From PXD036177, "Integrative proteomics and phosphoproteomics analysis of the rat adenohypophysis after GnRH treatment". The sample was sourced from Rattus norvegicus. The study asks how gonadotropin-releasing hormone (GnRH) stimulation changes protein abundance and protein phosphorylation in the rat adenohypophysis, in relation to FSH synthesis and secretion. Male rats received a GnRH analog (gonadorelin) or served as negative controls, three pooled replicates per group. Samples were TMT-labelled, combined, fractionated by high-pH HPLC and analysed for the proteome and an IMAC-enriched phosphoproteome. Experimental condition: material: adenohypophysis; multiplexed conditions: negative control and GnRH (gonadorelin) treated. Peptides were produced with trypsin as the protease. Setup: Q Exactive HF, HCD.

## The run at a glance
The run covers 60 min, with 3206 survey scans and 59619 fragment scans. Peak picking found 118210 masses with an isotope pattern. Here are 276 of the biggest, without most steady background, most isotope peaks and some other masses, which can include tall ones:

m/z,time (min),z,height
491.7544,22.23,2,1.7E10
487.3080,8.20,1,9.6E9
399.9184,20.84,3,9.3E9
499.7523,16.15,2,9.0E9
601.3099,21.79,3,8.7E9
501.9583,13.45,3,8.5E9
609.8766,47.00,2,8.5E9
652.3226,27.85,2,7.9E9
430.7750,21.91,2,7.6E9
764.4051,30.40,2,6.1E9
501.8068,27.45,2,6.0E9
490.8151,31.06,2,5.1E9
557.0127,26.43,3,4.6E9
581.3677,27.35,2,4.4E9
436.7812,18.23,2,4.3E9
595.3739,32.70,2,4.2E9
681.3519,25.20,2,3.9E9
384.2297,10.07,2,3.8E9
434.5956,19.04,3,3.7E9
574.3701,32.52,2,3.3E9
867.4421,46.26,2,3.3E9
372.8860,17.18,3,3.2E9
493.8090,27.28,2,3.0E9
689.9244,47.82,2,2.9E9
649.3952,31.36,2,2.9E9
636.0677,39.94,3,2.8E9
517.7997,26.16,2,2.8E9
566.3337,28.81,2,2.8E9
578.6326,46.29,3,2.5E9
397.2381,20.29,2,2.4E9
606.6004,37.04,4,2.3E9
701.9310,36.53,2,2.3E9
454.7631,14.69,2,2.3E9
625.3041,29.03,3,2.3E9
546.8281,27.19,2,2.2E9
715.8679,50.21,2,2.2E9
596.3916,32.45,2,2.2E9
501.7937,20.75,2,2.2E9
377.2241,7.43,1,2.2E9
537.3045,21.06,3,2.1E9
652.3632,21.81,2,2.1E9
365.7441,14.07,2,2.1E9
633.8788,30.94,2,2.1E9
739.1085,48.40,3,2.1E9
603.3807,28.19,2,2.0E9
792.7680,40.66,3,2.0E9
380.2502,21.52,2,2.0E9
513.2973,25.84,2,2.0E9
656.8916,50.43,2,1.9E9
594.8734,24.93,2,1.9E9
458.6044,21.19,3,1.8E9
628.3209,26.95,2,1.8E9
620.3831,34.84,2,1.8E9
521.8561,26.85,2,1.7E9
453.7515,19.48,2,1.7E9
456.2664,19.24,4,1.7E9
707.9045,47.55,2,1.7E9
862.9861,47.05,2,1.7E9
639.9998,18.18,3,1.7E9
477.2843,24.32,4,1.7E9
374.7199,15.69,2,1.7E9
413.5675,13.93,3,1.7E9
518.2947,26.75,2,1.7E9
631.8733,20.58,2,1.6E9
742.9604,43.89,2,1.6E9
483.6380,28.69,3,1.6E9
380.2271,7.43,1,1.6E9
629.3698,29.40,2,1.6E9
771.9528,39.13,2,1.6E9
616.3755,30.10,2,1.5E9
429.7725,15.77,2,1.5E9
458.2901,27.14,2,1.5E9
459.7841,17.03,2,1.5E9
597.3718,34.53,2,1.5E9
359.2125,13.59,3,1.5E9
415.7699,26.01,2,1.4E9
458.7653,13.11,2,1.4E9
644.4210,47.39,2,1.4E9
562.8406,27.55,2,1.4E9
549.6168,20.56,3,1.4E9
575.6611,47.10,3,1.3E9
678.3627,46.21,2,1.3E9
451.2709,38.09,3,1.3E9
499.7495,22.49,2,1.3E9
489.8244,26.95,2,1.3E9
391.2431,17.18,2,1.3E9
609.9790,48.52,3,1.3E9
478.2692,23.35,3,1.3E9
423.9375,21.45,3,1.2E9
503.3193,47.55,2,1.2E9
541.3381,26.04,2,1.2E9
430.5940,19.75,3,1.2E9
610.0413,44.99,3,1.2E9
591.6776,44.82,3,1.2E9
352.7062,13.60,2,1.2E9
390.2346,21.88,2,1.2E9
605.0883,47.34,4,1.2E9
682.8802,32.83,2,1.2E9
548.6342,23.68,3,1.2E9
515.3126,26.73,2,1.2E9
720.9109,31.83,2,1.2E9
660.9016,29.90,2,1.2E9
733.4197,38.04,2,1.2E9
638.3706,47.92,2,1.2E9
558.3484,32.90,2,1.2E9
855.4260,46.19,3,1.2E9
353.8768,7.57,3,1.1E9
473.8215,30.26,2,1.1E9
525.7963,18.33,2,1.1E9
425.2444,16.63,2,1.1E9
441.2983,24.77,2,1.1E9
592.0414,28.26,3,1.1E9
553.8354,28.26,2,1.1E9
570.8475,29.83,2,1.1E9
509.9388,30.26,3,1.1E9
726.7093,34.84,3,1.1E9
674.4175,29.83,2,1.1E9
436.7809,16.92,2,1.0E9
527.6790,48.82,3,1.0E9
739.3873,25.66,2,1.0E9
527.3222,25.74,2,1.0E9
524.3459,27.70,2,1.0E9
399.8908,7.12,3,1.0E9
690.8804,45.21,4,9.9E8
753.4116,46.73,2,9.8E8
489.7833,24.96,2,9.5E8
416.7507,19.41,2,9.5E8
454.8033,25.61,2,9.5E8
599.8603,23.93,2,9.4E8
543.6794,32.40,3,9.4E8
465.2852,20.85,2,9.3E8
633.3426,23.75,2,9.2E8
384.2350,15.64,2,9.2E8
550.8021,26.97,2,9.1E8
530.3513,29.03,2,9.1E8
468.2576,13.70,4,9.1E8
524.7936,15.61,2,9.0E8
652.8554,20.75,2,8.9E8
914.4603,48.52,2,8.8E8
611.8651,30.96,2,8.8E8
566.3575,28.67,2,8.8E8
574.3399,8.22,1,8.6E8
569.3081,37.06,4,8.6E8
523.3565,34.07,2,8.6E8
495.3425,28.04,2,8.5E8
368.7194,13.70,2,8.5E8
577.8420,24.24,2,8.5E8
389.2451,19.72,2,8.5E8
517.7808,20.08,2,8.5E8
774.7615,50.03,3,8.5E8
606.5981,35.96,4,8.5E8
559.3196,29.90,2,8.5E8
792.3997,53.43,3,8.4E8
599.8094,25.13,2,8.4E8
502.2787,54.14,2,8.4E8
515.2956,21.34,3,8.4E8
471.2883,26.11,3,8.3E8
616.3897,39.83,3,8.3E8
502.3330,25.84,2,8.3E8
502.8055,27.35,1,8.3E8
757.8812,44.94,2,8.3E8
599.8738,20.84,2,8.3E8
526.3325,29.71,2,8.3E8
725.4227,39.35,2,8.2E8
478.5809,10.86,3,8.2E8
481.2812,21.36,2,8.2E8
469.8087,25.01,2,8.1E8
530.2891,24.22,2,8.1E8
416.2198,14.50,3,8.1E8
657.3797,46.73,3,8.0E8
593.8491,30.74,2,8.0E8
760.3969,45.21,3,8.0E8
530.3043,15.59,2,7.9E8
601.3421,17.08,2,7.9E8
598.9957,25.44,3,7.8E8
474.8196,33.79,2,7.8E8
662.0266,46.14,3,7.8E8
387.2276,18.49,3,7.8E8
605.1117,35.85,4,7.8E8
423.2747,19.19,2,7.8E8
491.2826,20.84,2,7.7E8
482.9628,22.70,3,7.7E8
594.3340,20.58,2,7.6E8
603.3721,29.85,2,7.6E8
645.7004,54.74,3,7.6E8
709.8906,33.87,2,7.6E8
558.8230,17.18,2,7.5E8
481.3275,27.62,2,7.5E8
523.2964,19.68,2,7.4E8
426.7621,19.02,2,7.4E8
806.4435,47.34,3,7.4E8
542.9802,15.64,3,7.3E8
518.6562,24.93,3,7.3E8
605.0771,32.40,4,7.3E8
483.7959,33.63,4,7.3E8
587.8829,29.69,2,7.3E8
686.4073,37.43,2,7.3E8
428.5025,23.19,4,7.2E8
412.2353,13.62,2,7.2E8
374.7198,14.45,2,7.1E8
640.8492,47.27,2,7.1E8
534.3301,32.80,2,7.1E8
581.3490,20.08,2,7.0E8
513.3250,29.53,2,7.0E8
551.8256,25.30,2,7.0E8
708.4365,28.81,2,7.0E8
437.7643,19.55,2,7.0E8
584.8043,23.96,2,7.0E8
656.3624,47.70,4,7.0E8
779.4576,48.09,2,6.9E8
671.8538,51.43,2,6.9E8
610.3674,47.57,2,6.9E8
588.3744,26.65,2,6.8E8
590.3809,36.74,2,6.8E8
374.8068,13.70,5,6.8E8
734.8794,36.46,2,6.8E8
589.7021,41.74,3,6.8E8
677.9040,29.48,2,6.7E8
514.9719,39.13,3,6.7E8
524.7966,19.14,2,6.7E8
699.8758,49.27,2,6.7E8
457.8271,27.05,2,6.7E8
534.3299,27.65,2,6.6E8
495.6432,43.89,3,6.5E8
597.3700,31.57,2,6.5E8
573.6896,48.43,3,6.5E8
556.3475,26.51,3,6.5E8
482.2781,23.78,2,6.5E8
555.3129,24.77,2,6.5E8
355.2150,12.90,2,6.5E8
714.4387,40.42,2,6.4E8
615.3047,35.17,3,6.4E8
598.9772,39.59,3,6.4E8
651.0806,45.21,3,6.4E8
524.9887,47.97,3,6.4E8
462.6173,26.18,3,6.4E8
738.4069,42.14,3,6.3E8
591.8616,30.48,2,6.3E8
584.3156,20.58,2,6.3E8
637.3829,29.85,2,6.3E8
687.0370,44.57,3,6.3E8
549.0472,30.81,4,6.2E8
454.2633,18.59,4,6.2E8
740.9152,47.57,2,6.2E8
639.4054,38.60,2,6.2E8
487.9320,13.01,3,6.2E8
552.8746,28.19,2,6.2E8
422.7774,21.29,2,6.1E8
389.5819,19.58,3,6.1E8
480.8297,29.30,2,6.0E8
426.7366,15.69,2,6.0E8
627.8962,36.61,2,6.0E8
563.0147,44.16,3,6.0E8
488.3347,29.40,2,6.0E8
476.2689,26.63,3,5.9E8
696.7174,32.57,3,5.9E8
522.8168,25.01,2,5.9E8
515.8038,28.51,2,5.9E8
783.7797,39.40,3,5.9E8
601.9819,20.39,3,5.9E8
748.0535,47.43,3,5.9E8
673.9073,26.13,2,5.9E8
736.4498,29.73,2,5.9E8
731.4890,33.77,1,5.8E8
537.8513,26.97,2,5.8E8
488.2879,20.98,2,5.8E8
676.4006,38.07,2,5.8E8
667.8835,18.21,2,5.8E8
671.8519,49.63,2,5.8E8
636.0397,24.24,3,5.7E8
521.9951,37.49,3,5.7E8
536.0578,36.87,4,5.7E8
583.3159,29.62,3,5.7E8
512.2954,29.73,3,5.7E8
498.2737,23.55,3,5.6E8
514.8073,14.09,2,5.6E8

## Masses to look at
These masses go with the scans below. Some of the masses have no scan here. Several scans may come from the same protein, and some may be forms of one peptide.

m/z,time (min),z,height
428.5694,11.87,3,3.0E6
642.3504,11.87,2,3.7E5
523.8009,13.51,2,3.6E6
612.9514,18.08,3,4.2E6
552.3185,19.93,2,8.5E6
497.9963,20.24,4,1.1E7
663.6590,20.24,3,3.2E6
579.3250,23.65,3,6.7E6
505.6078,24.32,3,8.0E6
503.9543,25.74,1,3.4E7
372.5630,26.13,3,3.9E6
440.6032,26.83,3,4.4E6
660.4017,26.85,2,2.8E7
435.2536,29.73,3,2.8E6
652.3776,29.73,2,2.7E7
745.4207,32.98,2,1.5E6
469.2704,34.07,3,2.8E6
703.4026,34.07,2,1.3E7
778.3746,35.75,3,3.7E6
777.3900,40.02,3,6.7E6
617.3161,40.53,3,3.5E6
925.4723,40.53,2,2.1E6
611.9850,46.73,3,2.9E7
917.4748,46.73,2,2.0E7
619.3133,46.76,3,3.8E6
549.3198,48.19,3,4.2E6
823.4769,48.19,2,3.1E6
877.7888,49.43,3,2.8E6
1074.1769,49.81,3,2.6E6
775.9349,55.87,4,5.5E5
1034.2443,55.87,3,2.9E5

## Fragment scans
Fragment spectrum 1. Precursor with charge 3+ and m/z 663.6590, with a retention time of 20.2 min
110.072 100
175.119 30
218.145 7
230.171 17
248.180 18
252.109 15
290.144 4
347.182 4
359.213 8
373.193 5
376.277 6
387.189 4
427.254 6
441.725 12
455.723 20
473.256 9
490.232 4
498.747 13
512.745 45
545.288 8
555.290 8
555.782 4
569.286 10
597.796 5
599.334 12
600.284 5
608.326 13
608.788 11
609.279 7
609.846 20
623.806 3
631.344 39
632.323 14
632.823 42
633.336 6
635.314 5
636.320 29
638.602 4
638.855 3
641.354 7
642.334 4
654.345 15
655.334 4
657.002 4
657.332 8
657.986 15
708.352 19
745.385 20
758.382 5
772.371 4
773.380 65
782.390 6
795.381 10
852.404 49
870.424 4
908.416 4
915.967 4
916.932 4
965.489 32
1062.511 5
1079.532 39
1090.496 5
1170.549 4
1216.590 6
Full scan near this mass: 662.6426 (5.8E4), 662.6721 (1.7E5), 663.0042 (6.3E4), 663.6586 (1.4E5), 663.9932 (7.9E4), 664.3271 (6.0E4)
Annotation: imm(H) (110.072), y1 (175.119), whole tag (230.171), int. HN (252.109), b1 (359.213), b4(2+) (387.189), b5(2+) (455.723), b2 (473.256), b6(2+) (512.745), b7(2+) (569.286), b8(2+) (597.796), y10-NH3(2+) (600.284), a3 (608.326), b3 (636.320), precursor-NH3(3+) (657.986), y5 (708.352), a4 (745.385), b4 (773.380), y6 (795.381), y7 (852.404), y8 (965.489), y9-NH3 (1062.511), y9 (1079.532), y10 (1216.590)
Ranking:
1. [TMT6plex]-ENYHHNIGSPYC[Carbamidomethyl]LR - 99%
Source protein: WD repeat domain 11 (Wdr11, A0A8I6ACB1)

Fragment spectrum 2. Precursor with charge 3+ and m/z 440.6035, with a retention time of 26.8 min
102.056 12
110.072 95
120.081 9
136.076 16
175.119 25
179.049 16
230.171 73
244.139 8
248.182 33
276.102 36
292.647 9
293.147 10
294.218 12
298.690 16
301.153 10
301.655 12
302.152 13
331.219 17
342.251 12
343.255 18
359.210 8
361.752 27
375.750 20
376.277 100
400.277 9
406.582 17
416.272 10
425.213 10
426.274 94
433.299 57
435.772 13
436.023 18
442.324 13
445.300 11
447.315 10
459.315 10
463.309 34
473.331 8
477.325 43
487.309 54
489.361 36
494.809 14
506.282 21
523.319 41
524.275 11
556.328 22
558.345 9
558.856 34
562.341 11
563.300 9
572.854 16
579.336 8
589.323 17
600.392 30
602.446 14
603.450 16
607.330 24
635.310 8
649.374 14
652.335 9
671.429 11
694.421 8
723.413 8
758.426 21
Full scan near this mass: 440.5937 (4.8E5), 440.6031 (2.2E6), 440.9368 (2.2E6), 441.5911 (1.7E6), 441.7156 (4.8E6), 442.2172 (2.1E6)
Annotation: imm(E) (102.056), whole tag (230.171), y1 (376.277), b2 (416.272), y2 (433.299), a3 (459.315), b3 (487.309), y3 (562.341), b4 (600.392), y4 (649.374), b5 (671.429)
Ranking:
1. [TMT6plex]-VSAIASEGK[TMT6plex] - 99%
Source protein: Negative elongation factor complex member B (Nelfb, D4ACV0)

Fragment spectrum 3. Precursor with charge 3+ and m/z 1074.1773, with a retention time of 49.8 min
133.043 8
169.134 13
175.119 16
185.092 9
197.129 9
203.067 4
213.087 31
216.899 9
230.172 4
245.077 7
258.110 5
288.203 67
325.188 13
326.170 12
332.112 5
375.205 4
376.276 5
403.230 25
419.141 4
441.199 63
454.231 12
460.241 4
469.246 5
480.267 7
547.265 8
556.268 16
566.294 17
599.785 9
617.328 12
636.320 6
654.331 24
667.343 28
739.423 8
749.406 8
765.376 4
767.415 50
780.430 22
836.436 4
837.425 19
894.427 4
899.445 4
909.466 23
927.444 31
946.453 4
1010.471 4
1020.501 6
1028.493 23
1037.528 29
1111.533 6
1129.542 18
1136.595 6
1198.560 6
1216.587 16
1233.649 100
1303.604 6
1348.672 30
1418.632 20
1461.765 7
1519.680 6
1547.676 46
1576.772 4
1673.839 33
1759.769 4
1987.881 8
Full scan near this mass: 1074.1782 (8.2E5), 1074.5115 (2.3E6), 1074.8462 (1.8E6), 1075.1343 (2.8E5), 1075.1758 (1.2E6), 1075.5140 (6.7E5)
Annotation: imm(C(cam)) (133.043), int. PV-CO (169.134), y1 (175.119), int. PD-CO (185.092), int. PV (197.129), int. SD (203.067), int. PD (213.087), whole tag (230.172), int. DE (245.077), int. QE (258.110), y2 (288.203), int. PVQ (325.188), int. PDL (326.170), int. SDE (332.112), y3 (403.230), int. SSDE (419.141), int. PDLD (441.199), int. PVQE (454.231), b2 (480.267), y4 (566.294), y10(2+) (617.328), b4-H2O (636.320), b4 (654.331), y5 (667.343), a5 (739.423), b5-H2O (749.406), b5 (767.415), y6 (780.430), y14(2+) (837.425), a6 (899.445), y7 (909.466), b6 (927.444), y8-NH3 (1020.501), b7 (1028.493), y8 (1037.528), b8-H2O (1111.533), b8 (1129.542), y9 (1136.595), b9-H2O (1198.560), y10 (1233.649), b10 (1303.604), y11 (1348.672), b11 (1418.632), y12 (1461.765), a12 (1519.680), b12 (1547.676), y14 (1673.839), b14 (1759.769), b16 (1987.881)
Ranking:
1. [TMT6plex]-SYSSIC[Carbamidomethyl]TTSSDEPDLDPVQELTYDLR - 99%
Source protein: WD repeat domain 11 (Wdr11, A0A8I6ACB1)

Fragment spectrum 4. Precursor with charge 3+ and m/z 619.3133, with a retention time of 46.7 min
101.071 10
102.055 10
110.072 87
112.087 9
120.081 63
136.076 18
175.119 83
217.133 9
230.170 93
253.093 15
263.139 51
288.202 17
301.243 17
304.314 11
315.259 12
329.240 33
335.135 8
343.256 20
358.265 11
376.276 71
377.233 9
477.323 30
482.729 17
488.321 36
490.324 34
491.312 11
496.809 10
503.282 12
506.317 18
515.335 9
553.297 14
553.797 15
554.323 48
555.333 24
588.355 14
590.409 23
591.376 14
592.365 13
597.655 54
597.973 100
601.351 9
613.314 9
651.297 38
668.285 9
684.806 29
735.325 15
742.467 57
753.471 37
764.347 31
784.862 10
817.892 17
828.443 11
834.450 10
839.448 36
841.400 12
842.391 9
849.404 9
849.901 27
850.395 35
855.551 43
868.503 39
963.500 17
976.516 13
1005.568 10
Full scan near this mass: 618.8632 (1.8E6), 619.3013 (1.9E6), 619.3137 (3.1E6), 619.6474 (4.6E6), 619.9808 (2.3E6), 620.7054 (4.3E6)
Annotation: imm(E) (102.055), imm(R-NH3) (112.087), y1 (175.119), whole tag (230.170), y2 (288.202), a1 (301.243), b1 (329.240), y4 (488.321), b3 (555.333), precursor-H2O(3+) (613.314), y11(2+) (651.297), y13(2+) (764.347)
Ranking:
1. [TMT6plex]-VPEANSSWMDTVIR with a sodium ion in place of a proton (+21.982 Da); the site is not settled - 35%
Source protein: Dihydrolipoyllysine-residue acetyltransferase component of pyruvate dehydrogenase complex, mitochondrial (Dlat, P08461), if the peptide is right

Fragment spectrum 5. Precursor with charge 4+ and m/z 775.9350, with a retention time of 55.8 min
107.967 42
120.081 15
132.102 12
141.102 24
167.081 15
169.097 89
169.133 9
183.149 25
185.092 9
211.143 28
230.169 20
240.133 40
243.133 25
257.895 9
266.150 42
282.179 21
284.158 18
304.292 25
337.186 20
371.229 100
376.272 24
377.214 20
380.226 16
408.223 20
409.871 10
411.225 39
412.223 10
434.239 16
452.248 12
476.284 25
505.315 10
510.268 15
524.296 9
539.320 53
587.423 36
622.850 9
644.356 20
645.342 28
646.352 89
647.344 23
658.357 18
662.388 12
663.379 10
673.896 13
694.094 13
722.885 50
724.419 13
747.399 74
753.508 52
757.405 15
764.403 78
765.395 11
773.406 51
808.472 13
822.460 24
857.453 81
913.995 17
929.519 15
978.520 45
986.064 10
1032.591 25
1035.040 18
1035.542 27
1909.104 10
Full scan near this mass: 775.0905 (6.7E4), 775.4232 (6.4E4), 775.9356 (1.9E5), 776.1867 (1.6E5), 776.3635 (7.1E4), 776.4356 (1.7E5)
Annotation: y1 (132.102), int. PA-CO (141.102), int. PS-H2O (167.081), int. PA (169.097), int. LP-CO (183.149), int. PS (185.092), int. LP (211.143), whole tag (230.169), int. APA (240.133), int. LE (243.133), int. PAP (266.150), int. PAL (282.179), int. PSV (284.158), int. PAPA (337.186), y4 (371.229), int. PAPAA (408.223), int. PALE (411.225), int. PSVPA (452.248), y6 (539.320), b1 (587.423), b7(2+) (622.850), b8(2+) (658.357), b9-H3PO4(2+) (673.896), b9(2+) (722.885), b10-H3PO4(2+) (724.419), b3-H3PO4 (753.508), b10-H2O(2+) (764.403), b10(2+) (773.406), b12-H3PO4(2+) (808.472), y9 (822.460), b12(2+) (857.453), b13(2+) (913.995), b14-H3PO4(2+) (929.519), b14(2+) (978.520), b15-H3PO4(2+) (986.064), y11 (1032.591), b15(2+) (1035.040), b15(2+) M+1 (1035.542)
Ranking:
1. [TMT6plex]-K[TMT6plex]PS[Phospho]PPQAAETPALELPLPSVPAPAAL - 95%
Source protein: Negative elongation factor complex member B (Nelfb, D4ACV0)

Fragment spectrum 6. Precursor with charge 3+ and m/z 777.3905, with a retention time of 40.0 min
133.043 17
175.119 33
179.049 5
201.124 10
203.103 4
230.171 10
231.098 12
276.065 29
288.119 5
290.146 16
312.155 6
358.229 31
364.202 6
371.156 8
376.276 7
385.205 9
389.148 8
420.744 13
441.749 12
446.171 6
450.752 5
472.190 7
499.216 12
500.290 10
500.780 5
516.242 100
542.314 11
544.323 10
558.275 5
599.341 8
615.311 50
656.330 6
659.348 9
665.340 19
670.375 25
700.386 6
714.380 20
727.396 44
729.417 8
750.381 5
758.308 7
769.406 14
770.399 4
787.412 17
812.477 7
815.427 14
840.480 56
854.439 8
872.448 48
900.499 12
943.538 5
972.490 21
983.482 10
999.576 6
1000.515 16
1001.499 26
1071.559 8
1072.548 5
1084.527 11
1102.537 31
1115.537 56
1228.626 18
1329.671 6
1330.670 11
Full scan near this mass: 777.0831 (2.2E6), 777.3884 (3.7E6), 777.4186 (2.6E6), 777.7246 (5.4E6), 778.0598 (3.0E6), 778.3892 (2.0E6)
Annotation: imm(C(cam)) (133.043), y1 (175.119), int. TV (201.124), int. TE-CO (203.103), whole tag (230.171), int. TE (231.098), int. C[Carbamidomethyl]D (276.065), int. TEG (288.119), y2 (290.146), b1 (358.229), int. LC[Carbamidomethyl]D (389.148), int. GLC[Carbamidomethyl]D (446.171), y4-NH3 (499.216), y4 (516.242), b3 (542.314), b4 (599.341), y5 (615.311), b5 (670.375), y6 (714.380), b6 (727.396), y7 (815.427), b7 (840.480), y8-H2O (854.439), y8 (872.448), b8-NH3 (983.482), b8 (1000.515), y9 (1001.499), y10-H2O (1084.527), y10 (1102.537), b9 (1115.537), b10 (1228.626), b11 (1329.671)
Ranking:
1. [TMT6plex]-QPSGAGLC[Carbamidomethyl]DITEGTVVPEDR - 99%
Source protein: Syntaxin-binding protein 5 (Stxbp5, Q9WU70)

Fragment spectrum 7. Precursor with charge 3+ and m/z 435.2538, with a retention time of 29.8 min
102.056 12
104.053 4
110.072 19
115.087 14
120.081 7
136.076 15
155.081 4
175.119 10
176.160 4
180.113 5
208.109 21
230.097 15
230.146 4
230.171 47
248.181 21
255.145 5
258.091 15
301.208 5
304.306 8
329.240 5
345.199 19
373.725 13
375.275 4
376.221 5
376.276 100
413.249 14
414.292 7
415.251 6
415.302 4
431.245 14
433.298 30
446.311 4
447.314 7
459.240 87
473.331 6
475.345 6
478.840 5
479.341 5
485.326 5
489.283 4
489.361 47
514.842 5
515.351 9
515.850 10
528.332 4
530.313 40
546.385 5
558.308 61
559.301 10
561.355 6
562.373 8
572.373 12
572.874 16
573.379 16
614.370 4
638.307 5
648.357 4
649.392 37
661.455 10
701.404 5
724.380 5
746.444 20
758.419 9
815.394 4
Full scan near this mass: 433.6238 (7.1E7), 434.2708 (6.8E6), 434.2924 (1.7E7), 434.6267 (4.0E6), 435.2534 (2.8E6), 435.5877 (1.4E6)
Annotation: int. PC[Carbamidomethyl]-CO (230.097), whole tag (230.171), int. PC[Carbamidomethyl] (258.091), b1 (345.199), y4(2+) (373.725), y1 (376.276), a2 (431.245), b2 (459.240), y2 (489.361), a3 (530.313), b3 (558.308), y3 (649.392), y4 (746.444), b5 (815.394)
Ranking:
1. [TMT6plex]-DNVPC[Carbamidomethyl]LK[TMT6plex] - 99%
Source protein: Syntaxin-binding protein 5 (Stxbp5, Q9WU70)

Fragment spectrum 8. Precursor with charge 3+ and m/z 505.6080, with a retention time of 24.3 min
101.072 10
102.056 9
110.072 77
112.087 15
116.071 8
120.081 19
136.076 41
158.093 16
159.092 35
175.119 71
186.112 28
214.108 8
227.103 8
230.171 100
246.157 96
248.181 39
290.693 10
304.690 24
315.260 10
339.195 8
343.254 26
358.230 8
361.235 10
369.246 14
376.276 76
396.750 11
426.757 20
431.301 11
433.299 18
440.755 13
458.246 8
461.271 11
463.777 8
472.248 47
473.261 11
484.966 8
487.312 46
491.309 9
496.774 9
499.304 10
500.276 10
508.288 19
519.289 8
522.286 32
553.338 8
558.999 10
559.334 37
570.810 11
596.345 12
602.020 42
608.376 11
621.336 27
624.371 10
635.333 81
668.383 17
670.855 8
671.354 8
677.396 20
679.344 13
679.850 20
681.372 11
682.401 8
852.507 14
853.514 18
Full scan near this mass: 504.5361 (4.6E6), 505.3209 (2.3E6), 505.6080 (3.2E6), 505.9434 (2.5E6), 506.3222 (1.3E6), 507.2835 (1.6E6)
Annotation: imm(E) (102.056), imm(R-NH3) (112.087), imm(Y) (136.076), y1-NH3 (158.093), imm(W) (159.092), y1 (175.119), whole tag (230.171), y2 (246.157), b3(2+) (290.693), b5(2+) (440.755), y4 (472.248), b6(2+) (522.286), b7(2+) (570.810), b8(2+) (635.333), b9(2+) (670.855), b9(2+) M+1 (671.354), b4-NH3 (677.396)
Ranking:
1. [TMT6plex]-RPPNWYPEAR - 99%
Source protein: ATP-dependent RNA helicase SUPV3L1, mitochondrial (Supv3l1, Q5EBA1)

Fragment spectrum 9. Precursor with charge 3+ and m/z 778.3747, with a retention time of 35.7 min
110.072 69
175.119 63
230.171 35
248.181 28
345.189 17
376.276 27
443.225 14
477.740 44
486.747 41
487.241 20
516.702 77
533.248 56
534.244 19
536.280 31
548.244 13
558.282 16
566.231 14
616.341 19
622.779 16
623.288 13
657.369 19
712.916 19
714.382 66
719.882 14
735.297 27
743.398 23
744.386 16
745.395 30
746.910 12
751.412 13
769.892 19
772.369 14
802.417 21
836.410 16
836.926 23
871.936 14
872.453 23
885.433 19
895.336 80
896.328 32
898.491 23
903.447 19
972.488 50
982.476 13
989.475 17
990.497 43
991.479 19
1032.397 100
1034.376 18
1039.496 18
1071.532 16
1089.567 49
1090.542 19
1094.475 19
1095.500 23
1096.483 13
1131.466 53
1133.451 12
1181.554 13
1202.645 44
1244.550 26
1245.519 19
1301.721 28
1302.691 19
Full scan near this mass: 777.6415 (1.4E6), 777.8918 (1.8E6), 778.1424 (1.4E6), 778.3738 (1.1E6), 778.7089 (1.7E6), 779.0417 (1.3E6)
Annotation: imm(H) (110.072), y1 (175.119), whole tag (230.171), y8(2+) (516.702), y4 (533.248), y9(2+) (566.231), y10(2+) (622.779), b5 (745.395), precursor-H2O(3+) (772.369), b6 (802.417), y7 (895.336), b8-H2O (972.488), b8 (990.497), y8 (1032.397), b9 (1089.567), y9 (1131.466), b10 (1202.645), y10 (1244.550), b11 (1301.721)
Ranking:
1. [TMT6plex]-AVSEEGTSVLVHC[Carbamidomethyl]SDGWDR - 99%
Source protein: Myotubularin related protein 7 (Mtmr7, A0A8I6GGY0)

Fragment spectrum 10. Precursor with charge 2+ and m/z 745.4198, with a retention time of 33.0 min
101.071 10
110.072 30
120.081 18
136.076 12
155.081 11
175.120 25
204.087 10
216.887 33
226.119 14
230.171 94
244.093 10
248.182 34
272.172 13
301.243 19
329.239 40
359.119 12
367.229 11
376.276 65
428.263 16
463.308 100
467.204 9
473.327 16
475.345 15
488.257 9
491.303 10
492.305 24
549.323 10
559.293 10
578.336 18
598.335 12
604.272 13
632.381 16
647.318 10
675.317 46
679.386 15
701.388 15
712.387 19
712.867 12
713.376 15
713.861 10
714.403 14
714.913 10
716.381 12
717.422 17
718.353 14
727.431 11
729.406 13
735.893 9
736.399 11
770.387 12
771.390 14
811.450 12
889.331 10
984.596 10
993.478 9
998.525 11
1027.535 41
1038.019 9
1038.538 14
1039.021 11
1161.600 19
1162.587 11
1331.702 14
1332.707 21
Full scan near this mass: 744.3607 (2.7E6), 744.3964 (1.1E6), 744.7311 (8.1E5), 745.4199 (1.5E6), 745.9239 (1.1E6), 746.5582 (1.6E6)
Annotation: imm(Y) (136.076), whole tag (230.171), a1 (301.243), b1 (329.239), y1 (376.276), y2 (463.308), b2 (492.305), b3 (549.323), y3 (578.336), y4 (679.386), b4 (712.387), b5 (811.450), b7 (1027.535), y8 (1161.600)
Ranking:
1. [TMT6plex]-VYGYVTN[Deamidated]SK[TMT6plex] - 99%
Source protein: Trafficking protein particle complex subunit 2-like protein (Trappc2l, B2RYU6)

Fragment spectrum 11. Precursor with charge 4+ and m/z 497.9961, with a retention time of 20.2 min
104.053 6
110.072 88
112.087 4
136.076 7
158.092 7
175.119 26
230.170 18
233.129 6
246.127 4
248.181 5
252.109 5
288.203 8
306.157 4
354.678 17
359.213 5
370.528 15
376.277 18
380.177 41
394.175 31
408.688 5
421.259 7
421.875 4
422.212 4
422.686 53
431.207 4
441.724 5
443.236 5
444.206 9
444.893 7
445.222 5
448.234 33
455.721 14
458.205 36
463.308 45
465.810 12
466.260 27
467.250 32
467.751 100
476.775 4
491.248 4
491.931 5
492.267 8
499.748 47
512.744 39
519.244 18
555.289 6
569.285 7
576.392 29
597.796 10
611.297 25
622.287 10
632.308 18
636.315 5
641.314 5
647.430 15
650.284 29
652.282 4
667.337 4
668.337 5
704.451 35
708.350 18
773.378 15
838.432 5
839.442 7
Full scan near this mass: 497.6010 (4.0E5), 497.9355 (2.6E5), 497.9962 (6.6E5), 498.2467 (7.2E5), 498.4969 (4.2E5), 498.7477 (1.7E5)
Same neutral mass as scan 1, in a different charge state and at about the same time. Recurring here: that scan's b3, b4, b5(2+), b6(2+), b7(2+), b8(2+), y1 and y5.
Annotation: imm(H) (110.072), imm(R-NH3) (112.087), imm(Y) (136.076), y1-NH3 (158.092), y1 (175.119), whole tag (230.170), y2 (288.203), y5(2+) (354.678), b1 (359.213), int. HNIG (422.212), y3-NH3 (431.207), y3 (448.234), b5(2+) (455.721), b6(2+) (512.744), b7(2+) (569.285), b8(2+) (597.796), y4 (611.297), b9-H2O(2+) (632.308), b3 (636.315), b9(2+) (641.314), y5 (708.350), b4 (773.378)
Ranking:
1. [TMT6plex]-ENYHHNIGSPYC[Carbamidomethyl]LR - 99%
Source protein: WD repeat domain 11 (Wdr11, A0A8I6ACB1)

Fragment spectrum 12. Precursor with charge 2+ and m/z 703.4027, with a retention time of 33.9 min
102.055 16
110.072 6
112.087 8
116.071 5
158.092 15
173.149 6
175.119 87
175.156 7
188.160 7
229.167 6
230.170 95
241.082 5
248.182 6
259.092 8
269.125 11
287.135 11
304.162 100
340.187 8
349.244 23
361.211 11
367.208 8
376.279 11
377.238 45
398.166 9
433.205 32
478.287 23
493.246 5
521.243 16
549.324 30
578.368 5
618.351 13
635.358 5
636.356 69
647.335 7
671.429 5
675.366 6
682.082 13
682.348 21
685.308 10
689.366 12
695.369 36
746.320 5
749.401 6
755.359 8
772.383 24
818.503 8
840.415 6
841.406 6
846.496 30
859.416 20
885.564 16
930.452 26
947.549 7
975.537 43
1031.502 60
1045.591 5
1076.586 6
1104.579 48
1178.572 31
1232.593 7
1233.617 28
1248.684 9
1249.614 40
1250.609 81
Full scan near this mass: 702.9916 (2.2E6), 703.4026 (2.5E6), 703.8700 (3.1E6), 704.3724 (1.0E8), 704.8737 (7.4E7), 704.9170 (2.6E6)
Annotation: whole tag (230.170), b1 (361.211), y1 (376.279), a2 (493.246), b2 (521.243), y3 (578.368), y6 (885.564), y7 (1045.591)
Ranking:
1. [TMT6plex]-MC[Carbamidomethyl]PPLTTK[TMT6plex] - 90%
Source protein: WD repeat domain 11 (Wdr11, A0A8I6ACB1)

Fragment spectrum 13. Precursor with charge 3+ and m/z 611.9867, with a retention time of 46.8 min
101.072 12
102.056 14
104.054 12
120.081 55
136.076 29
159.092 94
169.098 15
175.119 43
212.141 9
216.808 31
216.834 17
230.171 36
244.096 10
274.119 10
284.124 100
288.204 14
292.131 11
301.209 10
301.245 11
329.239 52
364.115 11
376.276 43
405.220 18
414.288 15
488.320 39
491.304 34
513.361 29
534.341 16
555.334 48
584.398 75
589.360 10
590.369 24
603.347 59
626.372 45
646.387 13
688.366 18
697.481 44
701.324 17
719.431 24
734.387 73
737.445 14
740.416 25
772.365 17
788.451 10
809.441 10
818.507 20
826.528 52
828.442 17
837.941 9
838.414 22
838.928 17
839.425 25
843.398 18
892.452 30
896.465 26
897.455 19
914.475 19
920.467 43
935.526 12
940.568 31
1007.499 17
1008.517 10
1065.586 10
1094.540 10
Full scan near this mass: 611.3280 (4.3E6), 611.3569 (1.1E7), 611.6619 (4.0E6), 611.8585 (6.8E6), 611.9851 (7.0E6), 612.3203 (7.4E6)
Annotation: imm(E) (102.056), imm(M) (104.054), imm(W) (159.092), y1 (175.119), whole tag (230.171), y2 (288.204), a1 (301.245), b1 (329.239), y4 (488.320), b3 (555.334), y5 (603.347), b4 (626.372), y6 (734.387), b5 (740.416), b6-H2O (809.441), b7-H2O (896.465), b7-NH3 (897.455), b7 (914.475), y7 (920.467), y8 (1007.499), y9 (1094.540)
Ranking:
1. [TMT6plex]-VPEANSSWMDTVIR - 99%
Source protein: Dihydrolipoyllysine-residue acetyltransferase component of pyruvate dehydrogenase complex, mitochondrial (Dlat, P08461)
Probable co-eluting peptide: [TMT6plex]-M[Oxidation]VIGMDVAASEFYR, 3+, precursor 611.97. Ions: b3 (589.360), y5 (701.324), y6 (772.365), y7 (843.398), b6 (892.452)

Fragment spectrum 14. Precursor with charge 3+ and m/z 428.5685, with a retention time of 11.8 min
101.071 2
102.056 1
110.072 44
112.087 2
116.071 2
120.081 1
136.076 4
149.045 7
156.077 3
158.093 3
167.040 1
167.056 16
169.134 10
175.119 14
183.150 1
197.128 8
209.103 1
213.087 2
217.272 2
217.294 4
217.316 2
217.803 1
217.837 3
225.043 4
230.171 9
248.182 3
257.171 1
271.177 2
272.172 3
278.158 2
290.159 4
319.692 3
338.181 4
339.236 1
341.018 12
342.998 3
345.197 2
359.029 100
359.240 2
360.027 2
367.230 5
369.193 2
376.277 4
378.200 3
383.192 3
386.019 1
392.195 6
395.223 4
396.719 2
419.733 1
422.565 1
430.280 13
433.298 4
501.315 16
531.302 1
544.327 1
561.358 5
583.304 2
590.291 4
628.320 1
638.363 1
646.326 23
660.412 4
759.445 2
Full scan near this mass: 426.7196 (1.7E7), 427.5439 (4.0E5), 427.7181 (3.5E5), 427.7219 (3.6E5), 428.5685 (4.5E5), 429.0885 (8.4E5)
Annotation: imm(E) (102.056), imm(H) (110.072), imm(R-NH3) (112.087), y1-NH3 (158.093), y1 (175.119), whole tag (230.171), y2-NH3 (271.177), y6(2+) (319.692), y3 (359.240), b5-H2O(2+) (383.192), b5(2+) (392.195), precursor-H2O(3+) (422.565), y4 (430.280), y5 (501.315), b3 (531.302), b4-H2O (628.320), b4 (646.326)
Ranking:
1. [TMT6plex]-EATDHAAALR - 99%
Source protein: Kazrin (Kazn, Q5FWS6)

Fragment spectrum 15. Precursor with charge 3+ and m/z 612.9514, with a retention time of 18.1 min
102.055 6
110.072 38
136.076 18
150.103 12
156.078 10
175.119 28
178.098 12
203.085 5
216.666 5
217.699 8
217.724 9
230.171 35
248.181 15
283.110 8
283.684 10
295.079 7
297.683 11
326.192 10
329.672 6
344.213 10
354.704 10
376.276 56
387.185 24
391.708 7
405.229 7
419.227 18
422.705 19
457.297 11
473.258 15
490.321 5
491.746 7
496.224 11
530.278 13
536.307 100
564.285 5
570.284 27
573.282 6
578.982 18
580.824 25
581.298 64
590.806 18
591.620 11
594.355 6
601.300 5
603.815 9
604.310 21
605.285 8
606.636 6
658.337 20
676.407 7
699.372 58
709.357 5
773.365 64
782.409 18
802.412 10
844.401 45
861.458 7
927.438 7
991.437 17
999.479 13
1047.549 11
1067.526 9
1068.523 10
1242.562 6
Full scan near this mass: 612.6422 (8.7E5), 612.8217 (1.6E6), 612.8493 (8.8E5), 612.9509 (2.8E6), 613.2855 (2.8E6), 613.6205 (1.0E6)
Annotation: imm(E) (102.055), imm(Y) (136.076), whole tag (230.171), b1 (344.213), y1 (376.276), b2 (473.258), b3 (530.278), y2 (536.307), precursor-CH4SO(3+) (591.620), b4 (658.337), y3 (699.372), b5 (773.365), y4-CH4SO (782.409), b6 (844.401), b7-CH4SO (927.438), b7 (991.437)
Ranking:
1. [TMT6plex]-NEGQDAM[Oxidation]M[Oxidation]YC[Carbamidomethyl]K[TMT6plex] - 99%
Source protein: Neuroplastin (Nptn, P97546)

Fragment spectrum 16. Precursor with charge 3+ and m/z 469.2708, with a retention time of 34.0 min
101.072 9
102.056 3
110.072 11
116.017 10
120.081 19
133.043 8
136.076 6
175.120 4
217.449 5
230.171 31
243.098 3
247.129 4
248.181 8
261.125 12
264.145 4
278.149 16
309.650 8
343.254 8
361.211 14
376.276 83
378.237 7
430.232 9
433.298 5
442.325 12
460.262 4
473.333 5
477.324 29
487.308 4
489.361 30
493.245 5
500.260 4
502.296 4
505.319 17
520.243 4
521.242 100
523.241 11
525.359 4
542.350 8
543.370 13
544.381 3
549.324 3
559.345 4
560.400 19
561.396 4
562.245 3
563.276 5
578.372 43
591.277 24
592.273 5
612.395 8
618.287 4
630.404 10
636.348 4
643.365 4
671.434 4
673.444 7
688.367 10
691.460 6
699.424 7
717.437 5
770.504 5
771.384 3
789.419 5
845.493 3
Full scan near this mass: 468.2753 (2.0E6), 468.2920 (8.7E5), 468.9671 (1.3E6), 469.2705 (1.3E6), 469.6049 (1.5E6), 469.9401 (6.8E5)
Same neutral mass as scan 12, in a different charge state and at about the same time. The peaks in common include that scan's b1, b2, y1 and y3.
Annotation: imm(C(cam)) (133.043), whole tag (230.171), b1 (361.211), y1 (376.276), y2 (477.324), a2 (493.245), b2 (521.242), y3 (578.372), y4-H2O (673.444), y4 (691.460), y5-H2O (770.504)
Ranking:
1. [TMT6plex]-MC[Carbamidomethyl]PPLTTK[TMT6plex] - 99%
Source protein: WD repeat domain 11 (Wdr11, A0A8I6ACB1)

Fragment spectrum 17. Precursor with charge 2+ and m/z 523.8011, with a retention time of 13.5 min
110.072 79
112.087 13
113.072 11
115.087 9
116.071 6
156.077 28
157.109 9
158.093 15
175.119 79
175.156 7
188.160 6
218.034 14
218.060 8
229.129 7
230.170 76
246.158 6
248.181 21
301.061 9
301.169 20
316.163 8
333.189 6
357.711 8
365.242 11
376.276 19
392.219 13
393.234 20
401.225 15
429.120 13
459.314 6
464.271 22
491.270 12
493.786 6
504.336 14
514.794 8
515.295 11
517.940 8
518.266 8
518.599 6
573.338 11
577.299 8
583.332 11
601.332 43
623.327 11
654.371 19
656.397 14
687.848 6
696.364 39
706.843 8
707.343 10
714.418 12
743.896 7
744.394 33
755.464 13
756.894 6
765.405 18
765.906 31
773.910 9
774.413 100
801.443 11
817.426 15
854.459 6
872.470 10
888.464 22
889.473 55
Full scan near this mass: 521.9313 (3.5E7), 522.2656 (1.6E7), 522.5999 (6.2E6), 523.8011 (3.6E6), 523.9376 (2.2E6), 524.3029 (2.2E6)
Annotation: imm(H) (110.072), imm(R-NH3) (112.087), y1-H2O (157.109), y1-NH3 (158.093), y1 (175.119), y2-NH3 (229.129), whole tag (230.170), y2 (246.158), y3-NH3 (316.163), y3 (333.189), b4(2+) (357.711), a1 (365.242), b5-H2O(2+) (392.219), b1 (393.234), b5(2+) (401.225), b2 (464.271), precursor-H2O(2+) (514.794), precursor-NH3(2+) (515.295), a3 (573.338), y5 (583.332), b3 (601.332), y6 (654.371), b4 (714.418), b5 (801.443)
Ranking:
1. [TMT6plex]-YAHLSAR - 80%

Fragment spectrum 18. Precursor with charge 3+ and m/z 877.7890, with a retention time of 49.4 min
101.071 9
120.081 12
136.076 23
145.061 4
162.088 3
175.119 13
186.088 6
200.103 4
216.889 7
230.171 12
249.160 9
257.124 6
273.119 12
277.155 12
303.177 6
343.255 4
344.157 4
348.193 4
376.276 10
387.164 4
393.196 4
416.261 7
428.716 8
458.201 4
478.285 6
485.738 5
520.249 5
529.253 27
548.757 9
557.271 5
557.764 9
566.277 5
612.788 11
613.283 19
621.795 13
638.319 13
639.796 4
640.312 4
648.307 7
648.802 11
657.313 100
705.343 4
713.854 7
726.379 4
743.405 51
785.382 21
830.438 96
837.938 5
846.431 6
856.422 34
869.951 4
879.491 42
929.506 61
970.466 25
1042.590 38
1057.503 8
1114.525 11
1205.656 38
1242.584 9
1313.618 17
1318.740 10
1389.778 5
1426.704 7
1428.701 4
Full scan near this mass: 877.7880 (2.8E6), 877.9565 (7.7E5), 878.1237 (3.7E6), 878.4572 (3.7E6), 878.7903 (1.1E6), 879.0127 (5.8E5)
Annotation: imm(Q) (101.071), imm(F) (120.081), imm(Y) (136.076), int. SG (145.061), y1 (175.119), int. AN (186.088), int. QA (200.103), whole tag (230.171), int. LY-CO (249.160), int. GQA (257.124), int. ANS (273.119), int. LY (277.155), y2 (303.177), int. SGQA (344.157), int. ALY (348.193), int. NSGQ (387.164), y3 (416.261), b2 (478.285), b3 (638.319), y6-NH3 (726.379), y6 (743.405), b4 (785.382), y7 (830.438), b5 (856.422), y8 (929.506), b6 (970.466), y9 (1042.590), b7 (1057.503), b8 (1114.525), y10 (1205.656), b9 (1242.584), b10 (1313.618), y11 (1318.740), y12 (1389.778), b11 (1426.704)
Ranking:
1. [TMT6plex]-TFC[Carbamidomethyl]FANSGQALYLVSPTEIQR - 99%
Source protein: Syntaxin-binding protein 5 (Stxbp5, Q9WU70)

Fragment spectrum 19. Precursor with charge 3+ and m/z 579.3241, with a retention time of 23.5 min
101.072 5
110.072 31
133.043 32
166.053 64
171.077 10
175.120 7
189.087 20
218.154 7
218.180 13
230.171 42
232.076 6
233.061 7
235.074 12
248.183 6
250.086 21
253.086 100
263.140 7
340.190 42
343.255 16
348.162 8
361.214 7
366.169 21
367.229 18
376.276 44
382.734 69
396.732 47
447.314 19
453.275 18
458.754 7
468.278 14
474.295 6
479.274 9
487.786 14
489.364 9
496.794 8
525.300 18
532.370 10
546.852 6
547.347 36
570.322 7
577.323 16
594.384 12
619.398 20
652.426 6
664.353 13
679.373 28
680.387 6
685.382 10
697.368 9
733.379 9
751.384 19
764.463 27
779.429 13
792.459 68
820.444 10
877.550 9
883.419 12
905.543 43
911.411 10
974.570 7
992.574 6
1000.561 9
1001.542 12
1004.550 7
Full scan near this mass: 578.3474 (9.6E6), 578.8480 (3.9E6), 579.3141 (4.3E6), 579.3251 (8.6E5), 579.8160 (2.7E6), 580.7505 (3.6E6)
Annotation: imm(H) (110.072), imm(C(cam)) (133.043), whole tag (230.171), b1 (343.255), y1 (376.276), y6(2+) (458.754), b7(2+) (479.274), y3 (532.370), b4 (594.384), y4 (619.398), y11(2+) (697.368), y5 (779.429)
Ranking:
1. [TMT6plex]-LPPGPEHC[Carbamidomethyl]SGVK[TMT6plex] - 90%
Source protein: Nuclear pore membrane glycoprotein 210 (Nup210, P11654)

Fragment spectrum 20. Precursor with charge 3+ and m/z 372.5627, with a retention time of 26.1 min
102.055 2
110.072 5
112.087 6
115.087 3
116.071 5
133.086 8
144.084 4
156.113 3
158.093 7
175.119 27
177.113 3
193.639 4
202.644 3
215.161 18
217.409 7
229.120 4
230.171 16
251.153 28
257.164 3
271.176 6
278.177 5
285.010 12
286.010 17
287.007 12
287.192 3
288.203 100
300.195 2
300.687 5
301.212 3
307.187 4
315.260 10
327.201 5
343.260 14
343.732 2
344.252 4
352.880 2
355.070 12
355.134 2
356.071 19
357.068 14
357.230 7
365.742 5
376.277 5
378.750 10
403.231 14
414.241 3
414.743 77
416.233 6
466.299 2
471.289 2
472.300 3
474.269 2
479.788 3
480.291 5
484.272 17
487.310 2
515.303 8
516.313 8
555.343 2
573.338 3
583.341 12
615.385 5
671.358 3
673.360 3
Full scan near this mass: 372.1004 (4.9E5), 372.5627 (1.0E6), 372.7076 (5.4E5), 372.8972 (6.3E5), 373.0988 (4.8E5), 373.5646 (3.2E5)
Annotation: imm(R-NH3) (112.087), y1-NH3 (158.093), y1 (175.119), b1(2+) (193.639), int. LD (229.120), whole tag (230.171), b2(2+) (251.153), y2-NH3 (271.176), y2 (288.203), b3(2+) (300.687), b4(2+) (357.230), y3 (403.231), b5(2+) (414.743), b6(2+) (471.289), b2-NH3 (484.272), y4 (516.313), b3-NH3 (583.341), y5 (615.385)
Ranking:
1. [TMT6plex]-RDVLDLR - 99%
Source protein: Nuclear pore membrane glycoprotein 210 (Nup210, P11654)

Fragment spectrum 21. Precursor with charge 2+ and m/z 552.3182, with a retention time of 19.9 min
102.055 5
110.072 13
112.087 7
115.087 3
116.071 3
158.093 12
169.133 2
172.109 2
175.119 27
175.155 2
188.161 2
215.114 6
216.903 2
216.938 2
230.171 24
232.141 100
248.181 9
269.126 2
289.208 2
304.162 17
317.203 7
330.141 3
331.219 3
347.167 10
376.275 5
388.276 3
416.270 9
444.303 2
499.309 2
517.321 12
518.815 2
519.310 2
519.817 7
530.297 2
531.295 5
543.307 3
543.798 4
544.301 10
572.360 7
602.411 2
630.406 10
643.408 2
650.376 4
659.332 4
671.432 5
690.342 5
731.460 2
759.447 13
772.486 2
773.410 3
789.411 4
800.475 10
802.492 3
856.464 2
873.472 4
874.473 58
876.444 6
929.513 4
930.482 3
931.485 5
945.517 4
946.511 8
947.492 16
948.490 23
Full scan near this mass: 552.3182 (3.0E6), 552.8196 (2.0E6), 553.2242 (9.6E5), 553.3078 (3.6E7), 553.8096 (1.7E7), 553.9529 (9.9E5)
Annotation: imm(E) (102.055), imm(R-NH3) (112.087), y1-NH3 (158.093), y1 (175.119), whole tag (230.171), y2 (304.162), b1 (331.219), b2 (444.303), precursor-H2O(2+) (543.307), precursor-NH3(2+) (543.798), b3 (572.360), b4 (671.432), y6 (773.410), b5 (800.475), b6 (929.513)
Ranking:
1. [TMT6plex]-TLQVEER - 95%
Source protein: Coiled-coil domain-containing protein 80 (Ccdc80, Q6QD51)

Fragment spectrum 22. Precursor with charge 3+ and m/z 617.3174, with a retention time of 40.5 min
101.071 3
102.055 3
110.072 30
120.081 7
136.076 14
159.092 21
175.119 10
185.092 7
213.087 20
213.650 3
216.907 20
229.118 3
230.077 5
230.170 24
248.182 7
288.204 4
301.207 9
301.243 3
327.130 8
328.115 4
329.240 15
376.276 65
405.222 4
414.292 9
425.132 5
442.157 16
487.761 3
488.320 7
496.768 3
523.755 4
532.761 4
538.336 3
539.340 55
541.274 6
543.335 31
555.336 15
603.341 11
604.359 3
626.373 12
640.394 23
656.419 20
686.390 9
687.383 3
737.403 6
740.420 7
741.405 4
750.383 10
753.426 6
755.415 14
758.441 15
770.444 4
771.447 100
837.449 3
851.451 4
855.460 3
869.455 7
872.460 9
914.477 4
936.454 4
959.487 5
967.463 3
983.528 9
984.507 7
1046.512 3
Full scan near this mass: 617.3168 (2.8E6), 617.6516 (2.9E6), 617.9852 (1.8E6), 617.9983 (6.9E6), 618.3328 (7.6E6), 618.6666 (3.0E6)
Against scan 13, this peptide measures about 15.99 Da heavier. The peaks in common include that scan's b3, b4, b5, b7, y1, y2, y4 and y5. Moved by the same mass: that scan's y6 to 750.383, y7 to 936.454.
Annotation: imm(E) (102.055), imm(W) (159.092), y1 (175.119), whole tag (230.170), y2 (288.204), a1 (301.243), b1 (329.240), y4 (488.320), b3 (555.336), y5 (603.341), b4 (626.373), y6-CH4SO (686.390), b5 (740.420), y6 (750.383), y7-CH4SO (872.460), b7 (914.477), y7 (936.454)
Ranking:
1. [TMT6plex]-VPEANSSWM[Oxidation]DTVIR - 99%
Source protein: Dihydrolipoyllysine-residue acetyltransferase component of pyruvate dehydrogenase complex, mitochondrial (Dlat, P08461)
Probable co-eluting peptide: [TMT6plex]-ALELDPDNDTYK[TMT6plex], 3+, precursor 618.00. Ions: y1 (376.276), b2 (414.292), y2 (539.340), b3 (543.335), b4 (656.419), y4 (755.415), b5 (771.447), y5 (869.455), b7 (983.528)

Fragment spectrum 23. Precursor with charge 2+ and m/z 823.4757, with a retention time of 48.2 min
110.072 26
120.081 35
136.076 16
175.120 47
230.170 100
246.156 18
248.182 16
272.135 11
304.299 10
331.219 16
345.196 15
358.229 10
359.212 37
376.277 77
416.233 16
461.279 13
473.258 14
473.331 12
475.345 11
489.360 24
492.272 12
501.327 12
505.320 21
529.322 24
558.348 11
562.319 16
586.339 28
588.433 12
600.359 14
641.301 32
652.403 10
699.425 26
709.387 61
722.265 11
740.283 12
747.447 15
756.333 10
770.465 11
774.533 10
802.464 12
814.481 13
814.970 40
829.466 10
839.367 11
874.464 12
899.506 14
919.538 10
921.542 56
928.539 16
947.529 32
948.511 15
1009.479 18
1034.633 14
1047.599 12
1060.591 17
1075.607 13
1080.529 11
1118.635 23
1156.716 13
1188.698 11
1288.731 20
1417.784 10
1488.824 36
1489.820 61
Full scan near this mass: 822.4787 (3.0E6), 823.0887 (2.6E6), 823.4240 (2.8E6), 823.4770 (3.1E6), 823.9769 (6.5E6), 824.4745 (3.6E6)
Annotation: whole tag (230.170), a1 (331.219), b1 (359.212), y1 (376.277), b2 (473.258), y2 (505.320), a3 (558.348), b3 (586.339), b4 (699.425), y4 (747.447), b5 (770.465), precursor-H2O(2+) (814.481), precursor-NH3(2+) (814.970), b6 (899.506), y6 (947.529)
Ranking:
1. [TMT6plex]-ENLIAELEEK[TMT6plex] - 99%
Source protein: SDS3 homolog, SIN3A corepressor complex component (Suds3, M0RBT5)
Probable co-eluting peptide: [TMT6plex]-QFGFIVLTTSAGIM[Oxidation]DHEEAR, 3+, precursor 823.09. Ions: y1 (175.120), y2 (246.156), b3 (562.319), y5 (641.301), b4 (709.387), y6 (756.333), b6 (921.542), b7 (1034.633)

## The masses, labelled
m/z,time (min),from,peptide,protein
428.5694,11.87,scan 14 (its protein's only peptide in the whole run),[TMT6plex]-EATDHAAALR,Kazn (rests on one peptide)
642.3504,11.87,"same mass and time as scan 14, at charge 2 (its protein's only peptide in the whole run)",[TMT6plex]-EATDHAAALR,Kazn (rests on one peptide)
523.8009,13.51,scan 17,[TMT6plex]-YAHLSAR (uncertain),-
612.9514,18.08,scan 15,[TMT6plex]-NEGQDAM[Oxidation]M[Oxidation]YC[Carbamidomethyl]K[TMT6plex],Nptn
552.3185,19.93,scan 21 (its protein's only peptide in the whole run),[TMT6plex]-TLQVEER,Ccdc80 (rests on one peptide)
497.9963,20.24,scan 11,[TMT6plex]-ENYHHNIGSPYC[Carbamidomethyl]LR,Wdr11
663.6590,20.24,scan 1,[TMT6plex]-ENYHHNIGSPYC[Carbamidomethyl]LR,Wdr11
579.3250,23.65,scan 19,[TMT6plex]-LPPGPEHC[Carbamidomethyl]SGVK[TMT6plex],Nup210
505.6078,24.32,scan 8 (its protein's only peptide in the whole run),[TMT6plex]-RPPNWYPEAR,Supv3l1 (rests on one peptide)
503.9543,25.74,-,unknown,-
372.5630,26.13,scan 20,[TMT6plex]-RDVLDLR,Nup210
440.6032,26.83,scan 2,[TMT6plex]-VSAIASEGK[TMT6plex],Nelfb
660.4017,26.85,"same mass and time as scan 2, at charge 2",[TMT6plex]-VSAIASEGK[TMT6plex],Nelfb
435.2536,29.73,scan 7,[TMT6plex]-DNVPC[Carbamidomethyl]LK[TMT6plex],Stxbp5
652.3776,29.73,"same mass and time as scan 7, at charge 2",[TMT6plex]-DNVPC[Carbamidomethyl]LK[TMT6plex],Stxbp5
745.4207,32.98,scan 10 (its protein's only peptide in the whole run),[TMT6plex]-VYGYVTN[Deamidated]SK[TMT6plex],Trappc2l (rests on one peptide)
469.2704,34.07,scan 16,[TMT6plex]-MC[Carbamidomethyl]PPLTTK[TMT6plex],Wdr11
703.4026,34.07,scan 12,[TMT6plex]-MC[Carbamidomethyl]PPLTTK[TMT6plex],Wdr11
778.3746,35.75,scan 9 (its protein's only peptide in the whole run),[TMT6plex]-AVSEEGTSVLVHC[Carbamidomethyl]SDGWDR,Mtmr7 (rests on one peptide)
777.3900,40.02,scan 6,[TMT6plex]-QPSGAGLC[Carbamidomethyl]DITEGTVVPEDR,Stxbp5
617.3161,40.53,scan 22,[TMT6plex]-VPEANSSWM[Oxidation]DTVIR,Dlat
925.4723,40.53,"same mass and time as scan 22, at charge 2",[TMT6plex]-VPEANSSWM[Oxidation]DTVIR,Dlat
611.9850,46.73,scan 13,[TMT6plex]-VPEANSSWMDTVIR,Dlat
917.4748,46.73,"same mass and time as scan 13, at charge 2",[TMT6plex]-VPEANSSWMDTVIR,Dlat
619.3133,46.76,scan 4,[TMT6plex]-VPEANSSWMDTVIR with a sodium ion in place of a proton (+21.982 Da); the site is not settled (only a guess),"Dlat, if the peptide is right"
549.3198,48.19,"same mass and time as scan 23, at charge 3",[TMT6plex]-ENLIAELEEK[TMT6plex],Suds3
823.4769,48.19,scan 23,[TMT6plex]-ENLIAELEEK[TMT6plex],Suds3
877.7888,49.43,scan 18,[TMT6plex]-TFC[Carbamidomethyl]FANSGQALYLVSPTEIQR,Stxbp5
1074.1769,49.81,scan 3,[TMT6plex]-SYSSIC[Carbamidomethyl]TTSSDEPDLDPVQELTYDLR,Wdr11
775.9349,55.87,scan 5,[TMT6plex]-K[TMT6plex]PS[Phospho]PPQAAETPALELPLPSVPAPAAL,Nelfb
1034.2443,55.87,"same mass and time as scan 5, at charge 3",[TMT6plex]-K[TMT6plex]PS[Phospho]PPQAAETPALELPLPSVPAPAAL,Nelfb

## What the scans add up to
- Scans 1, 3, 11, 12 and 16: 3 peptides of WD repeat domain 11 (Wdr11, A0A8I6ACB1). These scans cover residues 72-85, 319-344 and 472-479 of its 1224 residues.
- Scans 2 and 5: 2 peptides of Negative elongation factor complex member B (Nelfb, D4ACV0). These scans cover residues 128-136 and 606-631 of its 631 residues.
- Scans 6, 7 and 18: 3 peptides of Syntaxin-binding protein 5 (Stxbp5, Q9WU70). These scans cover residues 596-602, 691-710 and 996-1016 of its 1152 residues.
- Scans 19 and 20: 2 peptides of Nuclear pore membrane glycoprotein 210 (Nup210, P11654). These scans cover residues 598-609 and 1217-1223 of its 1886 residues.